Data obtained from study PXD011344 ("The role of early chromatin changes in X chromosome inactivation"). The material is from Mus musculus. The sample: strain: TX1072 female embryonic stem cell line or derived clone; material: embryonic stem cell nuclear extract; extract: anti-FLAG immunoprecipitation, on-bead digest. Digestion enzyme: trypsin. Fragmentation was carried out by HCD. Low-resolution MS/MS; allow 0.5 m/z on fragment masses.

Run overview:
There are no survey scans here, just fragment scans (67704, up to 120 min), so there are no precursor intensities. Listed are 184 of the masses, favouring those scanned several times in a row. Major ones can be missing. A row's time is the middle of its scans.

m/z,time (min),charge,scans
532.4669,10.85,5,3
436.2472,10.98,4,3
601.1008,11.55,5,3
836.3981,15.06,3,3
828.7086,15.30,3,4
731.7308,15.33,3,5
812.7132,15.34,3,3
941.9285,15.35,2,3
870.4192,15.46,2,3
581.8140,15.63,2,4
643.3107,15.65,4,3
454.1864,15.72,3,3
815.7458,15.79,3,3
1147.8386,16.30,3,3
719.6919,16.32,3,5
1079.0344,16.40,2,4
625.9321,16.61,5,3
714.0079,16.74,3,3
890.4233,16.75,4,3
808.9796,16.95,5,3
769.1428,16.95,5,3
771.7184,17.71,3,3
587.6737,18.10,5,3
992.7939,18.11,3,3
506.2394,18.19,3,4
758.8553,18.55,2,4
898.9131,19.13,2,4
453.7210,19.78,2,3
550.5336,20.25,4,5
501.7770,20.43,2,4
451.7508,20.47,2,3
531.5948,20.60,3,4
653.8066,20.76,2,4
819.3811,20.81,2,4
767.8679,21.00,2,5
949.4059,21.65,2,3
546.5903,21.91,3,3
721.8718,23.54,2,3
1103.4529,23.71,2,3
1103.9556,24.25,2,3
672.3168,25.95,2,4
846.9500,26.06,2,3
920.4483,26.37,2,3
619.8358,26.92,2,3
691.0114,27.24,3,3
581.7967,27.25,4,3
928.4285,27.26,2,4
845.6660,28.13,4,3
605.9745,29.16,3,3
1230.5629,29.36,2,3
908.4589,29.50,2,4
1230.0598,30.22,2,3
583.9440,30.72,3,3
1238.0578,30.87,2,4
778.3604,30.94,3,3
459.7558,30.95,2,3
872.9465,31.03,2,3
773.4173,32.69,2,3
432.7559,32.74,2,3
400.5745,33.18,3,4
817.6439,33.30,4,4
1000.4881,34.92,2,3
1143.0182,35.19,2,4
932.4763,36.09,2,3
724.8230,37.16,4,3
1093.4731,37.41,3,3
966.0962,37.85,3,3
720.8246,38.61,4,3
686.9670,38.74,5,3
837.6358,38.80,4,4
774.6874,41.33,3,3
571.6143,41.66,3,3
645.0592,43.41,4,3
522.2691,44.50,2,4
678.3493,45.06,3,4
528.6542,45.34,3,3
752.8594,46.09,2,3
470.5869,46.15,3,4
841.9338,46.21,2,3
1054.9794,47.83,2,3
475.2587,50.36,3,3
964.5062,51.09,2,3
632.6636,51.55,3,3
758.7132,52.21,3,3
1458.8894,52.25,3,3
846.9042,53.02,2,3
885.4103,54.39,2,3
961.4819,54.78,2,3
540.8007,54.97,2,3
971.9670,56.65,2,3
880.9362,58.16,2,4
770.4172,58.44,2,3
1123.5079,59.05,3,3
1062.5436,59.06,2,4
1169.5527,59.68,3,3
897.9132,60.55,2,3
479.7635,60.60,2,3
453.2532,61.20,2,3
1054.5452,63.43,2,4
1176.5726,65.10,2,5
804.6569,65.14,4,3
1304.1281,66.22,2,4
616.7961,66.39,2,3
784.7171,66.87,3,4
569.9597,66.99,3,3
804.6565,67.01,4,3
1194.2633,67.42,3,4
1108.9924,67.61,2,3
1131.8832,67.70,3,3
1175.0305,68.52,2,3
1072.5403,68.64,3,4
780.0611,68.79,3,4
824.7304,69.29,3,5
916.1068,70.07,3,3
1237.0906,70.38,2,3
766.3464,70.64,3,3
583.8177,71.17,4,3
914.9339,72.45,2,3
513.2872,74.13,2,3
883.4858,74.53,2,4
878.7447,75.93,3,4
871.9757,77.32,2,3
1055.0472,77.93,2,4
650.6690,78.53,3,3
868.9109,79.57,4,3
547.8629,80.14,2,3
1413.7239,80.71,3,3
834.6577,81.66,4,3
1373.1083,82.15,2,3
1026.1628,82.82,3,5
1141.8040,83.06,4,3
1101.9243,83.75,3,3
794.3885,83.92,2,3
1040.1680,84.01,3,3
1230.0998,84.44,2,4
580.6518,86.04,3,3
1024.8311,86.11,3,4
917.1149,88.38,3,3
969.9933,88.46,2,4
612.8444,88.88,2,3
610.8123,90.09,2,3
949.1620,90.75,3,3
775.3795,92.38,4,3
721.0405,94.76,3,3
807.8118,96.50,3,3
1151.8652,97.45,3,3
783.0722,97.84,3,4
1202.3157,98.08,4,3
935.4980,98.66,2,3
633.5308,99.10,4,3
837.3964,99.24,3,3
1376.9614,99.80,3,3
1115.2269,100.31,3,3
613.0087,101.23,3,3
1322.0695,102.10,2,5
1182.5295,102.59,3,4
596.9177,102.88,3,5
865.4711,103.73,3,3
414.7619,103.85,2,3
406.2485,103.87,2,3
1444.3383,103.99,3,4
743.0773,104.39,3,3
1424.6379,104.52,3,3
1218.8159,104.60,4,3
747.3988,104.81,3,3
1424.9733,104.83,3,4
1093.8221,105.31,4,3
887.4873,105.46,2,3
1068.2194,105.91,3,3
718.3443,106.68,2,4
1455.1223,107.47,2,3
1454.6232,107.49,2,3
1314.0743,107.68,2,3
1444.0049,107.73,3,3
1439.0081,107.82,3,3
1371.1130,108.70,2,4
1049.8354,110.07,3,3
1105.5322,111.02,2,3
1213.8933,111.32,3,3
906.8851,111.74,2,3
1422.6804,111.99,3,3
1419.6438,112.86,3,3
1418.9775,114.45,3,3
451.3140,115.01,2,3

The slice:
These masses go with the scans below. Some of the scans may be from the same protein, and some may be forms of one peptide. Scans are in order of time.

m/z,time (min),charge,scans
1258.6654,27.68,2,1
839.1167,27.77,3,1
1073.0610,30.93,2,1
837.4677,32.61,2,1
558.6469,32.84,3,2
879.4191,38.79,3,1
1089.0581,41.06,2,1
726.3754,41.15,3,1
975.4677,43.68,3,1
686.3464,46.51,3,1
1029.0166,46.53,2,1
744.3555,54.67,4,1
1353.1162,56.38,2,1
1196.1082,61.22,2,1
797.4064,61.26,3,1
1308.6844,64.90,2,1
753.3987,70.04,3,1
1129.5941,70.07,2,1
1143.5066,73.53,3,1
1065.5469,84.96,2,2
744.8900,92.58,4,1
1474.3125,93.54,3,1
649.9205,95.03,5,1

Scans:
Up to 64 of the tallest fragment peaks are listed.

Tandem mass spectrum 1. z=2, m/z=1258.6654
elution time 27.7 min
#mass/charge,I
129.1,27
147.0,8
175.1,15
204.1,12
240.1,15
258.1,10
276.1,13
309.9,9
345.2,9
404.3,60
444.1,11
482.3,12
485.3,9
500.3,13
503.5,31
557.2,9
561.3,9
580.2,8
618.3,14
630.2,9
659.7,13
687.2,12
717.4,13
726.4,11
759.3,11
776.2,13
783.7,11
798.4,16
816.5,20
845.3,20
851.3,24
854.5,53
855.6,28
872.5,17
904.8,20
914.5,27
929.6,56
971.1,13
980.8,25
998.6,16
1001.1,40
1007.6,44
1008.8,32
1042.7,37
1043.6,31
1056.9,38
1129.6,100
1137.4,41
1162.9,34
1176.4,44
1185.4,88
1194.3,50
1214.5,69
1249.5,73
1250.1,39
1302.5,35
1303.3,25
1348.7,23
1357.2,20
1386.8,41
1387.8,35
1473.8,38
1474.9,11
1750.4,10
Best match: IEKEGMQLISEKPETEAVVKEK as its M+1 isotope
Conf.: low
Source protein: Spectrin beta chain, non-erythrocytic 1 (Sptbn1, Q62261), if the peptide is right
Fragment assignments:
1129.6,y10 or b10
1185.4,b21++
1249.5,precursor-H2O++
404.3,y3
929.6,b8
1386.8,y12
1137.4,y20++
1250.1,precursor-NH3++
1473.8,y13
1042.7,b9
1387.8,y12 13C
503.5,y4
1043.6,b9 13C
129.1,y1-H2O
914.5,y16++
816.5,b7
798.4,b7-H2O
971.1,y17-H2O++
276.1,y2
500.3,b4
482.3,b4-H2O
1474.9,y13 13C
258.1,y2-H2O
557.2,b5
485.3,y4-H2O
147.0,y1

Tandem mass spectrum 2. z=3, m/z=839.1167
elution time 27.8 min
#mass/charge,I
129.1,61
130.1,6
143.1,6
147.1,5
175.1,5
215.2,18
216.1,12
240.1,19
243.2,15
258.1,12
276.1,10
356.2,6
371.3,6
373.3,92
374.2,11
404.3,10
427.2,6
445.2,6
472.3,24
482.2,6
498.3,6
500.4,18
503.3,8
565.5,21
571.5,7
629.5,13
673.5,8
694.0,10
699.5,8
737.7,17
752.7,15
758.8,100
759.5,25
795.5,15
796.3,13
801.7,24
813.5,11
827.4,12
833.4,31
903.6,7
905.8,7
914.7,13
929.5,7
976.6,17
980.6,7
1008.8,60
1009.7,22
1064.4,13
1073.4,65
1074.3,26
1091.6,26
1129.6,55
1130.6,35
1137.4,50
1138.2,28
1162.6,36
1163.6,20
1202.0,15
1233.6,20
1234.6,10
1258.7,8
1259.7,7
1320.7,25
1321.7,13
Best match: IEKEGMQLISEKPETEAVVKEK
Conf.: very high
Source protein: Spectrin beta chain, non-erythrocytic 1 (Sptbn1, Q62261)
Fragment assignments:
758.8,y20+++
1073.4,y19++
129.1,y1-H2O
1008.8,y18++
1129.6,y10 or b10
1137.4,y20++
833.4,precursor-H2O+++
801.7,y21+++
472.3,a4
565.5,b10++ or y10++
215.2,a2
500.4,b4
737.7,y13++
1202.0,y21++
243.2,b2
914.7,y16++
629.5,y11++
258.1,y2-H2O
276.1,y2
694.0,b12++ or y12++
404.3,y3
673.5,y6
1258.7,b11
503.3,y4
929.5,b8
903.6,y8
1259.7,b11 13C
371.3,b3
482.2,b4-H2O
147.1,y1

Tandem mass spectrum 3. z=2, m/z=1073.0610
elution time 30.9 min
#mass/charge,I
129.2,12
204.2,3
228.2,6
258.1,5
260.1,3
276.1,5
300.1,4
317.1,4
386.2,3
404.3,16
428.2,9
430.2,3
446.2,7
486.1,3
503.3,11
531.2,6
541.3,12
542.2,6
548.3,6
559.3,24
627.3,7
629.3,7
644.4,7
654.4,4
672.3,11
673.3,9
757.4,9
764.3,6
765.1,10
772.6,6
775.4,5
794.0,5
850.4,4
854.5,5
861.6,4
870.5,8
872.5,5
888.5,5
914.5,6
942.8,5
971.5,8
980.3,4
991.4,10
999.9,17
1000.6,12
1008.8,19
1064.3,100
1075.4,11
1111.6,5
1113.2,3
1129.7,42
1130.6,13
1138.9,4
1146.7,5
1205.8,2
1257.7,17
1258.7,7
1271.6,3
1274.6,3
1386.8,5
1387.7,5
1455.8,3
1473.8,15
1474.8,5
Compared with scan 2, this peptide measures about 370.22 Da lighter. Shared peaks include scan 2's y2, y3, y4, y16++ and y18++. Moved by the same mass: scan 2's b8 to 559.3 (b5 here), b11 to 888.5 (b8 here).
Best match: EGMQLISEKPETEAVVKEK
Conf.: very high
Source protein: Spectrin beta chain, non-erythrocytic 1 (Sptbn1, Q62261)
Fragment assignments:
1064.3,precursor-H2O++
1129.7,y10
559.3,b5
1008.8,y18++
1257.7,y11
404.3,y3
1473.8,y13
1130.6,y10 13C
129.2,y1-H2O
541.3,b5-H2O
672.3,b6
503.3,y4
428.2,b4-H2O
870.5,b8-H2O
446.2,b4
644.4,a6
1258.7,y11 13C
531.2,a5
914.5,y16++
1474.8,y13 13C
794.0,y14++
276.1,y2
888.5,b8
258.1,y2-H2O
1386.8,y12
1387.7,y12 13C
1111.6,y10-H2O
850.4,y15++
300.1,b3-H2O
654.4,b6-H2O
386.2,y3-H2O

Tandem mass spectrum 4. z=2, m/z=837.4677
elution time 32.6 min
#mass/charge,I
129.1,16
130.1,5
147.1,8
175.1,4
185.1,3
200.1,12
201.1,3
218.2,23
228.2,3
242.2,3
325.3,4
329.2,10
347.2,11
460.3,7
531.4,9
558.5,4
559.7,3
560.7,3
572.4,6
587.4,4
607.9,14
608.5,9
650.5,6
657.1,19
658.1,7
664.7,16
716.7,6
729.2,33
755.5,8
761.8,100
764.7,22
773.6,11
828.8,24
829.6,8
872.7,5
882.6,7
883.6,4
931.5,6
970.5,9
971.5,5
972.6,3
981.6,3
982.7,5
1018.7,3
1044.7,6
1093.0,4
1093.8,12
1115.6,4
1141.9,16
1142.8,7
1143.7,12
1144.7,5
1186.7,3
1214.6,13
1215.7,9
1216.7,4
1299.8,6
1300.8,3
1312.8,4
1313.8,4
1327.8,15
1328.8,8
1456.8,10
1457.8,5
Best match: KLTGMERDLVAIEAK
Conf.: very high
Source protein: Spectrin beta chain, non-erythrocytic 1 (Sptbn1, Q62261)
Fragment assignments:
729.2,b13++
828.8,precursor-H2O++
218.2,y2
764.7,b14++ or y14-H2O++
129.1,y1-H2O
664.7,b12++
1327.8,b12
607.9,b11++
1214.6,b11
200.1,y2-H2O
1143.7,y10
773.6,y14++
347.2,y3
329.2,y3-H2O
1456.8,b13
1215.7,b11 13C
531.4,y5 or b5
1328.8,b12 13C
147.1,y1
460.3,y4
1044.7,b9
1299.8,a12
931.5,b8
1457.8,b13 13C
1144.7,y10 13C
325.3,b3-H2O
1115.6,a10
242.2,b2
1186.7,a11

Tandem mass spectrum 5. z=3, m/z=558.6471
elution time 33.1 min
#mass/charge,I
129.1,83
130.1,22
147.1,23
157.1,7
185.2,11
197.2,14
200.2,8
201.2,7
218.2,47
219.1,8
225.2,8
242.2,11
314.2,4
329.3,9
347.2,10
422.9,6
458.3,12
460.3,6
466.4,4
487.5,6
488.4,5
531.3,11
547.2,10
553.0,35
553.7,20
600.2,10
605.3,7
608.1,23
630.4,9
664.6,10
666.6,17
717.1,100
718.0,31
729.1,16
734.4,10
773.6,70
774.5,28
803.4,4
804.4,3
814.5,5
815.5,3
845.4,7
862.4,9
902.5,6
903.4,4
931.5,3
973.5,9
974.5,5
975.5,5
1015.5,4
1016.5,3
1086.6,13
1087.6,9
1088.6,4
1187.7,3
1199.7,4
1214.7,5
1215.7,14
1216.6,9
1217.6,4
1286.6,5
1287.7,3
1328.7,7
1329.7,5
Same neutral mass as scan 4, in a different charge state and at about the same time. Shared peaks include that scan's b11++, b12++, b13++, y1, y2, y3, y4 and y14++.
Best match: KLTGMERDLVAIEAK
Conf.: very high
Source protein: Spectrin beta chain, non-erythrocytic 1 (Sptbn1, Q62261)
Fragment assignments:
717.1,y13++
129.1,y1-H2O
773.6,y14++
218.2,y2
553.0,precursor-H2O+++
608.1,b11++
147.1,y1
666.6,y12++
729.1,b13++
531.3,y5 or b5
242.2,b2
664.6,b12++
347.2,y3
329.3,y3-H2O
630.4,y6
200.2,y2-H2O
225.2,b2-NH3
460.3,y4
1214.7,b11
466.4,b8++
931.5,b8

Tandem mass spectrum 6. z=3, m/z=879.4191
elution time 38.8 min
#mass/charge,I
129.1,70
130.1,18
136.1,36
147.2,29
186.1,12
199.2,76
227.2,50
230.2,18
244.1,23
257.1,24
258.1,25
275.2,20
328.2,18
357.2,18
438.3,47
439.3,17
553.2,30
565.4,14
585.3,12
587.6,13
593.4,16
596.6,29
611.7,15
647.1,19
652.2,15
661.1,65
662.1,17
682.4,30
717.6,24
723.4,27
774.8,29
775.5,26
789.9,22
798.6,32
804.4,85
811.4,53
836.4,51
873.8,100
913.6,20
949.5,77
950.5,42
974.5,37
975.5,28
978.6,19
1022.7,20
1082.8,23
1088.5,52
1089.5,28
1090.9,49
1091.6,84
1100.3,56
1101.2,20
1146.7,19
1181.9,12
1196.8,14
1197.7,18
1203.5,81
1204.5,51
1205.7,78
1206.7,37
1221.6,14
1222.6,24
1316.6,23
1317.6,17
Best match: LLTQHENIKNEIDNYEEDYQK
Conf.: very high
Source protein: Spectrin beta chain, non-erythrocytic 1 (Sptbn1, Q62261)
Fragment assignments:
873.8,precursor-H2O+++
804.4,y19+++
1203.5,y9
1205.7,y19++
949.5,b8
199.2,a2
129.1,y1-H2O
661.1,b11++
1100.3,b18++
811.4,y6
1088.5,y8
836.4,b7
1204.5,y9 13C
227.2,b2
1090.9,y17++
438.3,y3
950.5,b8 13C
974.5,y7
136.1,imm(Y)
682.4,y5
553.2,y4
596.6,b10++
147.2,y1
1089.5,y8 13C
975.5,y7 13C
723.4,y11++
258.1,y2-NH3
257.1,y2-H2O
717.6,b12++
1316.6,y10
275.2,y2
1022.7,y16++
913.6,b15++
328.2,b3
1317.6,y10 13C
593.4,b5
1196.8,y19-H2O++
1181.9,b19++

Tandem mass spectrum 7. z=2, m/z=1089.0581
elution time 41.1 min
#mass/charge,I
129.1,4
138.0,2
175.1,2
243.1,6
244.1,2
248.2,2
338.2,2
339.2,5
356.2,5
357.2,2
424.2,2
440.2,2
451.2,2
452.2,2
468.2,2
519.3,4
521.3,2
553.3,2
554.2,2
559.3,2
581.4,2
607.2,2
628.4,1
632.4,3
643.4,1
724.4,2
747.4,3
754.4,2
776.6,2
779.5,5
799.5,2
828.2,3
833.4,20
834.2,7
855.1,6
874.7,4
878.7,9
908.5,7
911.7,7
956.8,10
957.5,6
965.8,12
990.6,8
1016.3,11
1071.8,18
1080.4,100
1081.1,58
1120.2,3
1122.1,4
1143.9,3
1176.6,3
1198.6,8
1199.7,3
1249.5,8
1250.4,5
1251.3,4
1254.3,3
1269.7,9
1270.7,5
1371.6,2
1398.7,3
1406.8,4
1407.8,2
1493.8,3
Best match: QNLLSQSHAYQQFLRDTK
Conf.: very high
Source protein: Spectrin beta chain, non-erythrocytic 1 (Sptbn1, Q62261)
Fragment assignments:
1080.4,precursor-H2O++
965.8,b16++
1016.3,b17++ or y17-H2O++
1269.7,y10
1198.6,y9
908.5,b8
911.7,y15++
243.1,b2
855.1,y14++
356.2,b3
339.2,b3-NH3
1270.7,b11
779.5,y6
129.1,y1-H2O
1406.8,y11
519.3,y4
747.4,y12++
632.4,y5
1493.8,y12
1199.7,y9 13C
1398.7,b12
248.2,y2
338.2,b3-H2O
754.4,b7-NH3
1407.8,y11 13C
357.2,b3 13C

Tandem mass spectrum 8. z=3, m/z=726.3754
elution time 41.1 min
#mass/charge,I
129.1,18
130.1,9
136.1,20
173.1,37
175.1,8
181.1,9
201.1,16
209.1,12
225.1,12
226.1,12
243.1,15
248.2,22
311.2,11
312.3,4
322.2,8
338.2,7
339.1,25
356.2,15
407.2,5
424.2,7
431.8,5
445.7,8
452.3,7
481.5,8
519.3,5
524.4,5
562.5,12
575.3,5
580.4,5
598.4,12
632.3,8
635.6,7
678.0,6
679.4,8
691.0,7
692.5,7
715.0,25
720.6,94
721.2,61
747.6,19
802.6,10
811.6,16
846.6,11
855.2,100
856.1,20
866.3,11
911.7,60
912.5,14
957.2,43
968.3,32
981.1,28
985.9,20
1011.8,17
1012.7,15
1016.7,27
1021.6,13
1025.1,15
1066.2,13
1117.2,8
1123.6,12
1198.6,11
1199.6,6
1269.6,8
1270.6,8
The same neutral mass as scan 7, in a different charge state and at about the same time. The peaks in common include that scan's y2, y4, y5, y9, y10, y12++, y14++ and y15++.
Best match: QNLLSQSHAYQQFLRDTK
Conf.: very high
Source protein: Spectrin beta chain, non-erythrocytic 1 (Sptbn1, Q62261)
Fragment assignments:
855.2,y14++
720.6,precursor-H2O+++
911.7,y15++
968.3,y16++
339.1,b3-NH3
248.2,y2
136.1,imm(Y)
747.6,y12++
129.1,y1-H2O
811.6,y13++
1025.1,y17++
243.1,b2
356.2,b3
226.1,b2-NH3
225.1,b2-H2O
1198.6,y9
802.6,y13-H2O++
1270.6,b11
632.3,y5
481.5,b9-H2O++
1269.6,y10
452.3,b4-NH3
635.6,y10++
338.2,b3-H2O
691.0,b12-H2O++
1199.6,y9 13C
519.3,y4

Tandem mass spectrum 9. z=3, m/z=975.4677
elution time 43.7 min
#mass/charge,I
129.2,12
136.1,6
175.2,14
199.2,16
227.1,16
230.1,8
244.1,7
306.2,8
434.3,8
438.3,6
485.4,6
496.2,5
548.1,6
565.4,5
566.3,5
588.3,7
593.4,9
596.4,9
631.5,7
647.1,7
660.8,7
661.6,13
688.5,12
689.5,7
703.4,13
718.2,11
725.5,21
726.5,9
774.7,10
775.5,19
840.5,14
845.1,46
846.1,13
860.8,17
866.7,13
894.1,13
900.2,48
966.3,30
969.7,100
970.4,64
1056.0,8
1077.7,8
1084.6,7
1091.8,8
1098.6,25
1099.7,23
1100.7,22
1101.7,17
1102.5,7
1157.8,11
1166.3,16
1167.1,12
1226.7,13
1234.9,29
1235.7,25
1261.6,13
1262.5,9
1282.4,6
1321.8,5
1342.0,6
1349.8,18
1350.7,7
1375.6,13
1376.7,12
Relative to scan 6, this peptide measures about 288.15 Da heavier. Shared peaks include that scan's b2, b5 and b11++. Shifted by that mass, divided by the ion's charge: scan 6's y19++ to 1349.8 (y21++ here), y19+++ to 900.2 (y21+++ here).
Best match: LLTQHENIKN[Deamidated]EIDNYEEDYQKMR
Conf.: low
Alternatives: LLTQHENIKNEIDNYEEDYQKMR as its M+1 isotope (very low); LLTQHEN[Deamidated]IKNEIDNYEEDYQKMR (very low)
Source protein: Spectrin beta chain, non-erythrocytic 1 (Sptbn1, Q62261)
Fragment assignments under the best match:
900.2,y21+++
1098.6,y8
725.5,y5
775.5,b13++
1349.8,y21++
227.1,b2
199.2,a2
175.2,y1
840.5,y6
661.6,b11++
1375.6,y10
1261.6,y9
866.7,y20+++ or y13++
688.5,y10++
1376.7,y10 13C
1157.8,y18-H2O++
718.2,b12++
726.5,y5 13C
593.4,b5
1262.5,y9 13C
306.2,y2
1077.7,b9
434.3,y3
631.5,y9++
485.4,y7++
438.3,b4-H2O
136.1,imm(Y)
565.4,a5
1321.8,b11

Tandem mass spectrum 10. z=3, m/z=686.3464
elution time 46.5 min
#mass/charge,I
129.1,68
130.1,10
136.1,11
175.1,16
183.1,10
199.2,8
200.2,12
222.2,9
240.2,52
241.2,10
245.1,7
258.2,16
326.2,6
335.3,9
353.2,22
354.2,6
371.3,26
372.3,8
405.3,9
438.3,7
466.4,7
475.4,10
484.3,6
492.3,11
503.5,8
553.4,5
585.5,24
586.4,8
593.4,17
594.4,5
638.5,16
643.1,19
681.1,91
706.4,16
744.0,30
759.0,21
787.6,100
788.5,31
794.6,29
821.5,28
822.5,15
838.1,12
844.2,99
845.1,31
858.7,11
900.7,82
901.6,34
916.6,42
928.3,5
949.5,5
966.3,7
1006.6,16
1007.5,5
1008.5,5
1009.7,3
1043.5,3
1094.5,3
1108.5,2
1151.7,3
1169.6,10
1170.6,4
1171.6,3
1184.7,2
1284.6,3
Best match: EKILSSDDYGKDLTSVMR
Conf.: very high
Source protein: Spectrin beta chain, non-erythrocytic 1 (Sptbn1, Q62261)
Fragment assignments:
787.6,y14++
844.2,y15++
900.7,y16++
240.2,b2-H2O
744.0,y13++
821.5,y7
371.3,b3
585.5,y10++
353.2,b3-H2O
643.1,y11++
593.4,y5
1006.6,y9
258.2,b2
706.4,y6
175.1,y1
822.5,y7 13C
136.1,imm(Y)
492.3,y4
475.4,y8++
1169.6,y10
405.3,y3
372.3,b3 13C
466.4,b4-H2O
354.2,b3-H2O 13C
484.3,b4
594.4,y5 13C
1007.5,y9 13C
553.4,b5-H2O
949.5,y8
1170.6,y10 13C
1284.6,y11
1151.7,y10-H2O
1108.5,b10

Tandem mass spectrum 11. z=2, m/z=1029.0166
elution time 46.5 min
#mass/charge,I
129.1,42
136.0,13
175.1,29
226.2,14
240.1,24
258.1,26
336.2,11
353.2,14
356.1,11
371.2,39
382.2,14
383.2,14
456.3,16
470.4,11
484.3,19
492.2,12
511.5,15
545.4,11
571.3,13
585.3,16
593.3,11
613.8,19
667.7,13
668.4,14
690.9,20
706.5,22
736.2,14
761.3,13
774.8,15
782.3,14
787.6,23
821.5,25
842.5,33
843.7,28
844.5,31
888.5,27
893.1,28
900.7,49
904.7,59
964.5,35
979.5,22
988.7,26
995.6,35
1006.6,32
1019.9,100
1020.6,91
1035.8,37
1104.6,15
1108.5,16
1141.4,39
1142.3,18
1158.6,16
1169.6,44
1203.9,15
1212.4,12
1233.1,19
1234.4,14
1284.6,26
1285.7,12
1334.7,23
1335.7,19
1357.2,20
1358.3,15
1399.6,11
Same neutral mass as scan 10, at another charge and at about the same time. Shared peaks include that scan's y6, y7, y9, y10, y10++, y11, y14++ and y16++.
Best match: EKILSSDDYGKDLTSVMR
Conf.: very high
Source protein: Spectrin beta chain, non-erythrocytic 1 (Sptbn1, Q62261)
Fragment assignments:
1019.9,precursor-H2O++
900.7,y16++
1169.6,y10
371.2,b3
964.5,y17++
1006.6,y9
175.1,y1
888.5,b8
1284.6,y11
258.1,b2
821.5,y7
240.1,b2-H2O
1334.7,b12-NH3
787.6,y14++
706.5,y6
1335.7,b12-NH3 13C
484.3,b4
585.3,y10++
1108.5,b10
456.3,a4
353.2,b3-H2O
136.0,imm(Y)
571.3,b5
492.2,y4
1285.7,y11 13C
1399.6,y12
593.3,y5

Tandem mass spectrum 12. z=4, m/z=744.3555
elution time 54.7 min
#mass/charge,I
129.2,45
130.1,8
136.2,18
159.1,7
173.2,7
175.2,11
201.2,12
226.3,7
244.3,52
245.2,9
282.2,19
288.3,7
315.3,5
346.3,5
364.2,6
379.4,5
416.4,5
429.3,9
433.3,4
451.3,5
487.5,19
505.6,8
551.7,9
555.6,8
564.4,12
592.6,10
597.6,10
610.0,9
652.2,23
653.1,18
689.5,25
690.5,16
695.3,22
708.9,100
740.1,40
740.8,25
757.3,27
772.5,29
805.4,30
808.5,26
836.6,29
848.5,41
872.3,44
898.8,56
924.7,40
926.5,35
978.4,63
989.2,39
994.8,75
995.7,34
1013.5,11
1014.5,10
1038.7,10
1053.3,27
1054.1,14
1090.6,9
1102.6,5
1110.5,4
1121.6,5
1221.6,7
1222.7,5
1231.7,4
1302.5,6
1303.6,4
Best match: SGHFEQAIKEGEDMIAEEHFGSEKIR
Conf.: very high
Source protein: Spectrin beta chain, non-erythrocytic 1 (Sptbn1, Q62261)
Fragment assignments:
898.8,y23+++
872.3,b16++
924.7,y16++
989.2,y17++
836.6,y7
1053.3,y18++
757.3,b7
689.5,y6
652.2,y11++
487.5,y8++
282.2,b3
564.4,b10++
175.2,y1
429.3,b4
288.3,y2
1302.5,y11
416.4,y3
1102.6,y9
379.4,b7++
1303.6,y11 13C
1231.7,y10
1110.5,b10-NH3

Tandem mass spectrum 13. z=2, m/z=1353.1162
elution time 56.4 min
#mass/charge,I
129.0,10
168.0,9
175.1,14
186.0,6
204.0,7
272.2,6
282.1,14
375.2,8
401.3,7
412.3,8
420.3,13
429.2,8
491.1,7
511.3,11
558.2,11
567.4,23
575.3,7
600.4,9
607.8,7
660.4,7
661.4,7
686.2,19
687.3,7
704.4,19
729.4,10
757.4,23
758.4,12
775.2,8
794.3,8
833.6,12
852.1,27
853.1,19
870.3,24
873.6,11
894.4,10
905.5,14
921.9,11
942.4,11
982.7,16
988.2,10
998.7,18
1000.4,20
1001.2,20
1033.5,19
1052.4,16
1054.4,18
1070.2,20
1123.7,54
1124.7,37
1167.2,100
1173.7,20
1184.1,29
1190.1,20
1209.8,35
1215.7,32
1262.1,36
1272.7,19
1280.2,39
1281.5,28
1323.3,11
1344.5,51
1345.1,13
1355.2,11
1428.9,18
Compared with scan 12, this peptide measures about 269.18 Da lighter. Shared peaks include scan 12's b3, b4 and b7. Moved by the same mass: scan 12's y6 to 420.3 (y4 here), y7 to 567.4 (y5 here), y9 to 833.6 (y7 here), y11 to 1033.5 (y9 here).
Best match: SGHFEQAIKEGEDMIAEEHFGSEK
Conf.: very high
Source protein: Spectrin beta chain, non-erythrocytic 1 (Sptbn1, Q62261)
Fragment assignments:
1344.5,precursor-H2O++
1280.2,b23++
1215.7,b22++
870.3,b8
757.4,b7
567.4,y5
1070.2,b19++
704.4,y6
686.2,b6
1033.5,y9
1428.9,b13
998.7,b9
282.1,b3
420.3,y4
833.6,y7
758.4,b7 13C
558.2,b5
729.4,a7
129.0,y1-H2O
429.2,b4
412.3,b4-NH3
401.3,a4

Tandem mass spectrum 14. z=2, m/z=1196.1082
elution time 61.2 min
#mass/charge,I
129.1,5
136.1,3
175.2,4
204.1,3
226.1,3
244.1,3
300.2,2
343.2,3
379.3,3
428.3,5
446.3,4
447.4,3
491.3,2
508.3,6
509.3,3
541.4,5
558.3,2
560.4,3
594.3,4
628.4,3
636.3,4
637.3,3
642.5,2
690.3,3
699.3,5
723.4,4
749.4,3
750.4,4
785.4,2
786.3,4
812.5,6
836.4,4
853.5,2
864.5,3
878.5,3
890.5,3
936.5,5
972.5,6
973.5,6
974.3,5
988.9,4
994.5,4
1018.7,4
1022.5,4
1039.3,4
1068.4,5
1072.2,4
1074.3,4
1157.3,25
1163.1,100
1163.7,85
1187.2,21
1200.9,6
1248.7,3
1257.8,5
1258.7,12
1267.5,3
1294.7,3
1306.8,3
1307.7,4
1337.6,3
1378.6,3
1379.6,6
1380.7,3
Best match: KDALLSALSIQNYHLECNETK as its M+1 isotope
Conf.: high
Source protein: Spectrin beta chain, non-erythrocytic 1 (Sptbn1, Q62261)
Fragment assignments:
973.5,y8
812.5,b8
541.4,b5
129.1,y1-H2O
428.3,b4
699.3,b7
974.3,y8 13C
723.4,y6
836.4,y7
594.3,y5
1378.6,y11
136.1,imm(Y)
226.1,b2-H2O
628.4,b6
244.1,b2
491.3,y4

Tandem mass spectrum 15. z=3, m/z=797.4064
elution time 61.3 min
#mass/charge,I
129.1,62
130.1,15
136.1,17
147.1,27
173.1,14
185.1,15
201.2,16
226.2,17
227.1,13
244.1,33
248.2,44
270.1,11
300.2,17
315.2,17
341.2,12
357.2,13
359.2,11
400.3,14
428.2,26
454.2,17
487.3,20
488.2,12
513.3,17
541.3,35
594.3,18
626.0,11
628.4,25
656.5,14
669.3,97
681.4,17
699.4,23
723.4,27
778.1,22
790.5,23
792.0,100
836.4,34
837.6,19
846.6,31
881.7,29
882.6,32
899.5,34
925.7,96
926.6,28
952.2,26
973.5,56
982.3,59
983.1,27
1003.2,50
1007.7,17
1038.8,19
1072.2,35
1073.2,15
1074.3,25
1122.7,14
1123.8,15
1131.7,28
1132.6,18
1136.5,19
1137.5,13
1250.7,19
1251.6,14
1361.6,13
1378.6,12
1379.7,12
Best match: KDALLSALSIQNYHLECNETK
Conf.: very high
Source protein: Spectrin beta chain, non-erythrocytic 1 (Sptbn1, Q62261)
Fragment assignments:
925.7,y16++
129.1,y1-H2O
982.3,y17++
973.5,y8
248.2,y2
541.3,b5
1072.2,b19++
836.4,y7
899.5,b9 or b16++
244.1,b2
846.6,y14++
1131.7,y20++
723.4,y6
147.1,y1
428.2,b4
628.4,b6
1074.3,y19++
699.4,b7
778.1,b14++
487.3,y8++
1250.7,y10
1136.5,y9
837.6,y7 13C
1038.8,y18++
594.3,y5
1007.7,b18++
136.1,imm(Y)
315.2,b3
226.2,b2-H2O
1122.7,b20++ or y20-H2O++
400.3,a4
1251.6,y10 13C
1137.5,y9 13C
1361.6,y11-NH3
1378.6,y11
1379.7,y11 13C
626.0,y10++
359.2,y3-H2O

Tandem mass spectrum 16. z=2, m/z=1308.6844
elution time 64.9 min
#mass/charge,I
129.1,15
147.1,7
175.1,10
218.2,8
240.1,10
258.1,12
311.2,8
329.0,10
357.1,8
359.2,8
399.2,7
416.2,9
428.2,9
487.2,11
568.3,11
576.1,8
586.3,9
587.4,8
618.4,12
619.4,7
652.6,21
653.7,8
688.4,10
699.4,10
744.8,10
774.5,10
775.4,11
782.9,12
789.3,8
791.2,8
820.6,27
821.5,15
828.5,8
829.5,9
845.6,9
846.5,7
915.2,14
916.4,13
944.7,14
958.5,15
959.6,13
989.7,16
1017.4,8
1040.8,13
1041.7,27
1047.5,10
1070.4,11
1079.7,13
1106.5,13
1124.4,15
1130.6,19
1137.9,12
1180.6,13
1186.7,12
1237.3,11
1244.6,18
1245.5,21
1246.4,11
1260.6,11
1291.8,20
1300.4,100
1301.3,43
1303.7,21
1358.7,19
Best match: EKTKVIESTQDLGNDLAGVMALQR
Conf.: very high
Source protein: Spectrin beta chain, non-erythrocytic 1 (Sptbn1, Q62261)
Fragment assignments:
1244.6,y12
958.5,y9
618.4,y5
258.1,b2
487.2,y4 or b4
568.3,b5-H2O
240.1,b2-H2O
774.5,y7
175.1,y1
699.4,b6
416.2,y3
586.3,b5
845.6,y8
359.2,b3
399.2,y3-NH3

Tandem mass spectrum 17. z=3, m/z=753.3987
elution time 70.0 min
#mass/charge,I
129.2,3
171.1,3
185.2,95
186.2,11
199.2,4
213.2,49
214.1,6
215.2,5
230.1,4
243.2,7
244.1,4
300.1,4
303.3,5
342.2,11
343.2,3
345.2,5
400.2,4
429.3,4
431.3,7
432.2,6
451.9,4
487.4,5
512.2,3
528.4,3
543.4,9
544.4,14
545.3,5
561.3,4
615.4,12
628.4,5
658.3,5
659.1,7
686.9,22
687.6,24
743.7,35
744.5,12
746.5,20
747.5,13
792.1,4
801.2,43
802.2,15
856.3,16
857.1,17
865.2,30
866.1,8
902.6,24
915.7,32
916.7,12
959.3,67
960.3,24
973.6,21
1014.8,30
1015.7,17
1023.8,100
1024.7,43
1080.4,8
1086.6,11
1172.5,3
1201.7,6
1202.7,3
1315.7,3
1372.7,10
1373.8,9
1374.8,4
Best match: VIESTQDLGNDLAGVMALQRK
Conf.: very high
Source protein: Spectrin beta chain, non-erythrocytic 1 (Sptbn1, Q62261)
Fragment assignments:
1023.8,y19++
185.2,a2
959.3,y18++
213.2,b2
801.2,y15++
743.7,y14++
915.7,y17++
865.2,y16++
1014.8,y19-H2O++
902.6,y8
686.9,y13++
973.6,y9
746.5,y6
544.4,y4
615.4,y5
1086.6,y10
342.2,b3
1372.7,y13
1373.8,y13 13C
1080.4,y20++
431.3,y3
1201.7,y11
545.3,y4 13C
303.3,y2
487.4,y9++
792.1,y15-H2O++
451.9,y8++
429.3,b4
512.2,b5-H2O
129.2,y1-H2O
1202.7,y11 13C
1315.7,y12
1172.5,b11

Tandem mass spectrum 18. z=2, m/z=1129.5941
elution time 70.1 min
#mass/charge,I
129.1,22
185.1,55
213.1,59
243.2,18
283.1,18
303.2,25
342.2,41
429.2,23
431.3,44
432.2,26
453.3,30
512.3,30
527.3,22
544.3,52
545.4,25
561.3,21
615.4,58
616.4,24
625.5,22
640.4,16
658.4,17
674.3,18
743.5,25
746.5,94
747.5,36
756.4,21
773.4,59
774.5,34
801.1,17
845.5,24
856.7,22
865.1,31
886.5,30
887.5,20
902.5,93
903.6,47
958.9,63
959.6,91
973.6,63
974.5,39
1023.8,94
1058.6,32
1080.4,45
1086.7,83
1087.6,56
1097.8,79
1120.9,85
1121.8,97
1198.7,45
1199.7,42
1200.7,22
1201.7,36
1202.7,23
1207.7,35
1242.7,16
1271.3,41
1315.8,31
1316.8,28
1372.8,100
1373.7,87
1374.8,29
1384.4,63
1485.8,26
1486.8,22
The same neutral mass as scan 17, at another charge and at about the same time. Shared peaks include that scan's y11, y12, y13, y14++, y15++, y16++, y19++ and y20++.
Best match: VIESTQDLGNDLAGVMALQRK
Conf.: very high
Source protein: Spectrin beta chain, non-erythrocytic 1 (Sptbn1, Q62261)
Fragment assignments:
1372.8,y13
746.5,y6
1023.8,y19++
902.5,y8
1373.7,y13 13C
1120.9,precursor-H2O++
1086.7,y10
973.6,y9
773.4,b7
213.1,b2
615.4,y5
1087.6,y10 13C
185.1,a2
544.3,y4
903.6,y8 13C
1080.4,y20++
431.3,y3
342.2,b3
974.5,y9 13C
1201.7,y11
747.5,y6 13C
774.5,b7 13C
1315.8,y12
865.1,y16++
886.5,b8
512.3,b5-H2O
1316.8,y12 13C
1485.8,y14
743.5,y14++
545.4,y4 13C
303.2,y2
845.5,y7
616.4,y5 13C
1202.7,y11 13C
429.2,b4
129.1,y1-H2O
1486.8,y14 13C
527.3,y4-NH3
756.4,b7-NH3
887.5,b8 13C
658.4,b6
801.1,y15++
640.4,b6-H2O

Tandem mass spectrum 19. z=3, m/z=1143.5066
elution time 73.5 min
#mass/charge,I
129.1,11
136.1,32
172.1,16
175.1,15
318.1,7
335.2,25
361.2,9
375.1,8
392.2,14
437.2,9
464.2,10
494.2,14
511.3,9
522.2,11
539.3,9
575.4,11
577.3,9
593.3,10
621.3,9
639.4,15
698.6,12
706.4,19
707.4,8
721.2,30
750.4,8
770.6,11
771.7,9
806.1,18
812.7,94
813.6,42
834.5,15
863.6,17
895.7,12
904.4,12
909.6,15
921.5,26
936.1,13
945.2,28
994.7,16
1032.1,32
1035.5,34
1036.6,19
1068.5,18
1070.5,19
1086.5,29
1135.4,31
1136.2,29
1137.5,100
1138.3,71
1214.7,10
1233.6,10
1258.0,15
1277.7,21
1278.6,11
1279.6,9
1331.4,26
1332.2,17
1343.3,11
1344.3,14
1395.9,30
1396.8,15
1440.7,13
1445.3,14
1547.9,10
Best match: NGYGFVEFEDSRDADDAVYELNSKELCGER as its M+1 isotope
Conf.: high
Source protein: Serine/arginine-rich splicing factor 6 (Srsf6, Q3TWW8)
Fragment assignments:
1137.5,precursor-H2O+++
1035.5,y9
1032.1,y27+++
136.1,imm(Y)
1135.4,y20++
1395.9,y24++
721.2,y12++
1086.5,y28+++
945.2,b17++
1331.4,y23++
921.5,y8
335.2,b3
1277.7,y11
1036.6,y9 13C
706.4,y6
806.1,y14++
863.6,y15++
172.1,b2
994.7,b18++
639.4,y11++
1258.0,y22++
834.5,y7
175.1,y1
909.6,b16++
1445.3,y25++
392.2,b4
1440.7,y12
936.1,b17-H2O++
904.4,y8-NH3
770.6,y13++
1278.6,y11 13C
522.2,b5-NH3 or b9++
464.2,y4
577.3,y5
361.2,y3
539.3,b5
621.3,b6-NH3
511.3,a5
707.4,y6 13C
375.1,b4-NH3
750.4,b7-NH3
318.1,b3-NH3

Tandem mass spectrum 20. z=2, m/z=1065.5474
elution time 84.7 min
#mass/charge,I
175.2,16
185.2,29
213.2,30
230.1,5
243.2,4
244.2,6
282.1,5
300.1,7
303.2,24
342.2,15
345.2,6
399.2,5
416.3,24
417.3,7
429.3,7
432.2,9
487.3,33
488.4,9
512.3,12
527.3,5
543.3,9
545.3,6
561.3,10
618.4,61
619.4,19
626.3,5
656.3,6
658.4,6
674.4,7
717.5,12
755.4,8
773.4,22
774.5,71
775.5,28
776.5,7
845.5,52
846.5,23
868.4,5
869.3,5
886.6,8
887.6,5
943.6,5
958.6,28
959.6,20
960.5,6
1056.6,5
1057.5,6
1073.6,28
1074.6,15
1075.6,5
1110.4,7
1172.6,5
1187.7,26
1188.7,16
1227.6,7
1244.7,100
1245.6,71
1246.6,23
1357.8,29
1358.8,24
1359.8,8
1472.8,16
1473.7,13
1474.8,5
Against scan 18, the neutral mass is about 128.09 Da lighter. Shared peaks include that scan's b2, b3, b4, b6, b7 and b8. Moved by the same mass: scan 18's y2 to 175.2 (y1 here), y3 to 303.2 (y2 here), y4 to 416.3 (y3 here), y5 to 487.3 (y4 here), y6 to 618.4 (y5 here).
Best match: VIESTQDLGNDLAGVMALQR
Conf.: very high
Source protein: Spectrin beta chain, non-erythrocytic 1 (Sptbn1, Q62261)
Fragment assignments:
1244.7,y12
774.5,y7
1245.6,y12 13C
618.4,y5
845.5,y8
487.3,y4
213.2,b2
1357.8,y13
185.2,a2
1073.6,y10
775.5,y7 13C
958.6,y9
1187.7,y11
1358.8,y13 13C
303.2,y2
416.3,y3
846.5,y8 13C
773.4,b7
959.6,y9 13C
619.4,y5 13C
1472.8,y14
1188.7,y11 13C
175.2,y1
1074.6,y10 13C
342.2,b3
1473.7,y14 13C
717.5,y6
512.3,b5-H2O
488.4,y4 13C
886.6,b8
755.4,b7-H2O
1227.6,y12-NH3
429.3,b4
417.3,y3 13C
1057.5,b10
658.4,b6
1172.6,b11
399.2,y3-NH3
887.6,b8 13C
868.4,b8-H2O
943.6,b9

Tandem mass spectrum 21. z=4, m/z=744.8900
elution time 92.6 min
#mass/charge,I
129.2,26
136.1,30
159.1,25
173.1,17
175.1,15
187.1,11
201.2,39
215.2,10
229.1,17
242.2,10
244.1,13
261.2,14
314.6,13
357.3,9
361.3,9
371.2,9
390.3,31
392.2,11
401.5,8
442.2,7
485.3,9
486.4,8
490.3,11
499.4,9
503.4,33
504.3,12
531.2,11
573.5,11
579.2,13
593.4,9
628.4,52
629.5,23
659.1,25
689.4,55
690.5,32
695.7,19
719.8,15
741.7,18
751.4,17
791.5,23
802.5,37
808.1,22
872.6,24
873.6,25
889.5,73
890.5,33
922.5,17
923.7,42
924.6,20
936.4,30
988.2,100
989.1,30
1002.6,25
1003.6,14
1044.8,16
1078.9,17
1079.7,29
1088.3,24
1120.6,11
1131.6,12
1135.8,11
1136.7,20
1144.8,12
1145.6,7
Best match: LKDNRDLQKFLQDCQELSLWINEK
Conf.: very high
Source protein: Spectrin beta chain, non-erythrocytic 1 (Sptbn1, Q62261)
Fragment assignments:
988.2,b16++
889.5,y7
689.4,y5
923.7,b15++
802.5,y6
503.4,y4
890.5,y7 13C
690.5,y5 13C
390.3,y3
129.2,y1-H2O
1002.6,y8
159.1,imm(W)
1088.3,b18++
808.1,b13++
741.7,b12-H2O++
1044.8,b17++
1003.6,y8 13C
1131.6,y9
1144.8,b19++
504.3,y4 13C
1135.8,b19-H2O++
242.2,b2
485.3,y4-H2O
357.3,b3

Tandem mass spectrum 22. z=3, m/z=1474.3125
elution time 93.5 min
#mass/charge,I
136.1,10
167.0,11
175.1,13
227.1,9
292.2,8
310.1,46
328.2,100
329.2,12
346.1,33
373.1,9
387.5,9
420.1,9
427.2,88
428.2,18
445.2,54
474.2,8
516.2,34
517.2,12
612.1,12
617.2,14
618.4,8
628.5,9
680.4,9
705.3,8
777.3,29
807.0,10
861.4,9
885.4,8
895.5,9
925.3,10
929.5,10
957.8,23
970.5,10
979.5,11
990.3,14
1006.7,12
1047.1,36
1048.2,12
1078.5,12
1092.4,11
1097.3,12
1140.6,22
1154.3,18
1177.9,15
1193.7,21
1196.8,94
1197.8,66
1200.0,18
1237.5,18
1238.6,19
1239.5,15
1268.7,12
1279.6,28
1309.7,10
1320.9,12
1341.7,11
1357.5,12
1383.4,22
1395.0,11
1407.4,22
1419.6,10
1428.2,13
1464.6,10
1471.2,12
Best match: [Carbamyl]-TTTVATDYDNIEIQQQYSDVNNRWDVDDWDNENSSAR
Conf.: very low
Source protein: Spectrin beta chain, non-erythrocytic 1 (Sptbn1, Q62261), if the peptide is right
Fragment assignments:
1047.1,y17++
516.2,y5-H2O
777.3,y7
1407.4,y23++ or y12
1193.7,y10
1238.6,b11
1154.3,y19++
1239.5,b11 13C
175.1,y1
1078.5,y9
1471.2,y24++
1268.7,y31+++
1357.5,b23++
136.1,imm(Y)
420.1,y4
705.3,a7

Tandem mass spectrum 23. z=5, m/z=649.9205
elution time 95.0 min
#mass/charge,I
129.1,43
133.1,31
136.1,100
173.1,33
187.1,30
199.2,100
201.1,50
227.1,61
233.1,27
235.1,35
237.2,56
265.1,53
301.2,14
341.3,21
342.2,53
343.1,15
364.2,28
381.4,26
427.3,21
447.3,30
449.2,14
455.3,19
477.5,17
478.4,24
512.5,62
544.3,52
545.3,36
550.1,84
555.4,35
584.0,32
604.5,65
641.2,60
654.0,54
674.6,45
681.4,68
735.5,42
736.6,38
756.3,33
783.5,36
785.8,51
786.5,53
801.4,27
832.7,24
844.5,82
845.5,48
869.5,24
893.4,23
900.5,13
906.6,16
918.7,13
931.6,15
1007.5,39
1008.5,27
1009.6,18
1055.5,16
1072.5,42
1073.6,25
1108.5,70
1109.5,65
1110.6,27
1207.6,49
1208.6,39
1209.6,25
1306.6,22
Best match: PEDISVDHPDEKSIITYVVTYYHYFSK
Conf.: very high
Source protein: Spectrin beta chain, non-erythrocytic 1 (Sptbn1, Q62261)
Fragment assignments:
199.2,a2
136.1,imm(Y)
844.5,y6
1108.5,y8
681.4,y5
604.5,y9++
227.1,b2
641.2,b6
654.0,y10++
342.2,b3
544.3,y4
1207.6,y9
845.5,y6 13C
129.1,y1-H2O
735.5,y11++
1208.6,y9 13C
1007.5,y7
756.3,b7
447.3,b8++
364.2,y3-NH3
1008.5,y7 13C
381.4,y3
893.4,b8
1306.6,y10
341.3,y5++
427.3,a4
455.3,b4

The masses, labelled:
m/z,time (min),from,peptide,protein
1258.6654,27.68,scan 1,IEKEGMQLISEKPETEAVVKEK as its M+1 isotope (uncertain),"Sptbn1, if the peptide is right"
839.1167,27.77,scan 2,IEKEGMQLISEKPETEAVVKEK,Sptbn1
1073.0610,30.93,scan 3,EGMQLISEKPETEAVVKEK,Sptbn1
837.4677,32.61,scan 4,KLTGMERDLVAIEAK,Sptbn1
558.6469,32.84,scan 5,KLTGMERDLVAIEAK,Sptbn1
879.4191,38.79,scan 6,LLTQHENIKNEIDNYEEDYQK,Sptbn1
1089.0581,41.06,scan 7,QNLLSQSHAYQQFLRDTK,Sptbn1
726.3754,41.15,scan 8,QNLLSQSHAYQQFLRDTK,Sptbn1
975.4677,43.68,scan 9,LLTQHENIKN[Deamidated]EIDNYEEDYQKMR (modification uncertain),Sptbn1
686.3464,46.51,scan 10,EKILSSDDYGKDLTSVMR,Sptbn1
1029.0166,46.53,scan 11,EKILSSDDYGKDLTSVMR,Sptbn1
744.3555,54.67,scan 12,SGHFEQAIKEGEDMIAEEHFGSEKIR,Sptbn1
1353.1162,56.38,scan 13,SGHFEQAIKEGEDMIAEEHFGSEK,Sptbn1
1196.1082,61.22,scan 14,KDALLSALSIQNYHLECNETK as its M+1 isotope,Sptbn1
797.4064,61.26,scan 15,KDALLSALSIQNYHLECNETK,Sptbn1
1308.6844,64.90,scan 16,EKTKVIESTQDLGNDLAGVMALQR,Sptbn1
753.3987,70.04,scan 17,VIESTQDLGNDLAGVMALQRK,Sptbn1
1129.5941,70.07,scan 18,VIESTQDLGNDLAGVMALQRK,Sptbn1
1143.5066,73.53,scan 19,NGYGFVEFEDSRDADDAVYELNSKELCGER as its M+1 isotope,Srsf6
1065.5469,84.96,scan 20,VIESTQDLGNDLAGVMALQR,Sptbn1
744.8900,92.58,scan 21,LKDNRDLQKFLQDCQELSLWINEK,Sptbn1
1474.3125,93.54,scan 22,[Carbamyl]-TTTVATDYDNIEIQQQYSDVNNRWDVDDWDNENSSAR (only a guess),"Sptbn1, if the peptide is right"
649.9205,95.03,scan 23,PEDISVDHPDEKSIITYVVTYYHYFSK,Sptbn1

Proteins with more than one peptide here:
- Scans 2, 3, 4, 5, 6, 7, 8, 9, 10, 11, 12, 13, 14, 15, 16, 17, 18, 20, 21 and 23: 15 peptides of Spectrin beta chain, non-erythrocytic 1 (Sptbn1, Q62261). These scans cover residues 253-279, 658-675, 691-716, 948-968, 973-1011, 1100-1122, 1162-1179, 1271-1294 and 1333-1354 of its 2363 residues. Scans 1 and 22 may belong here too.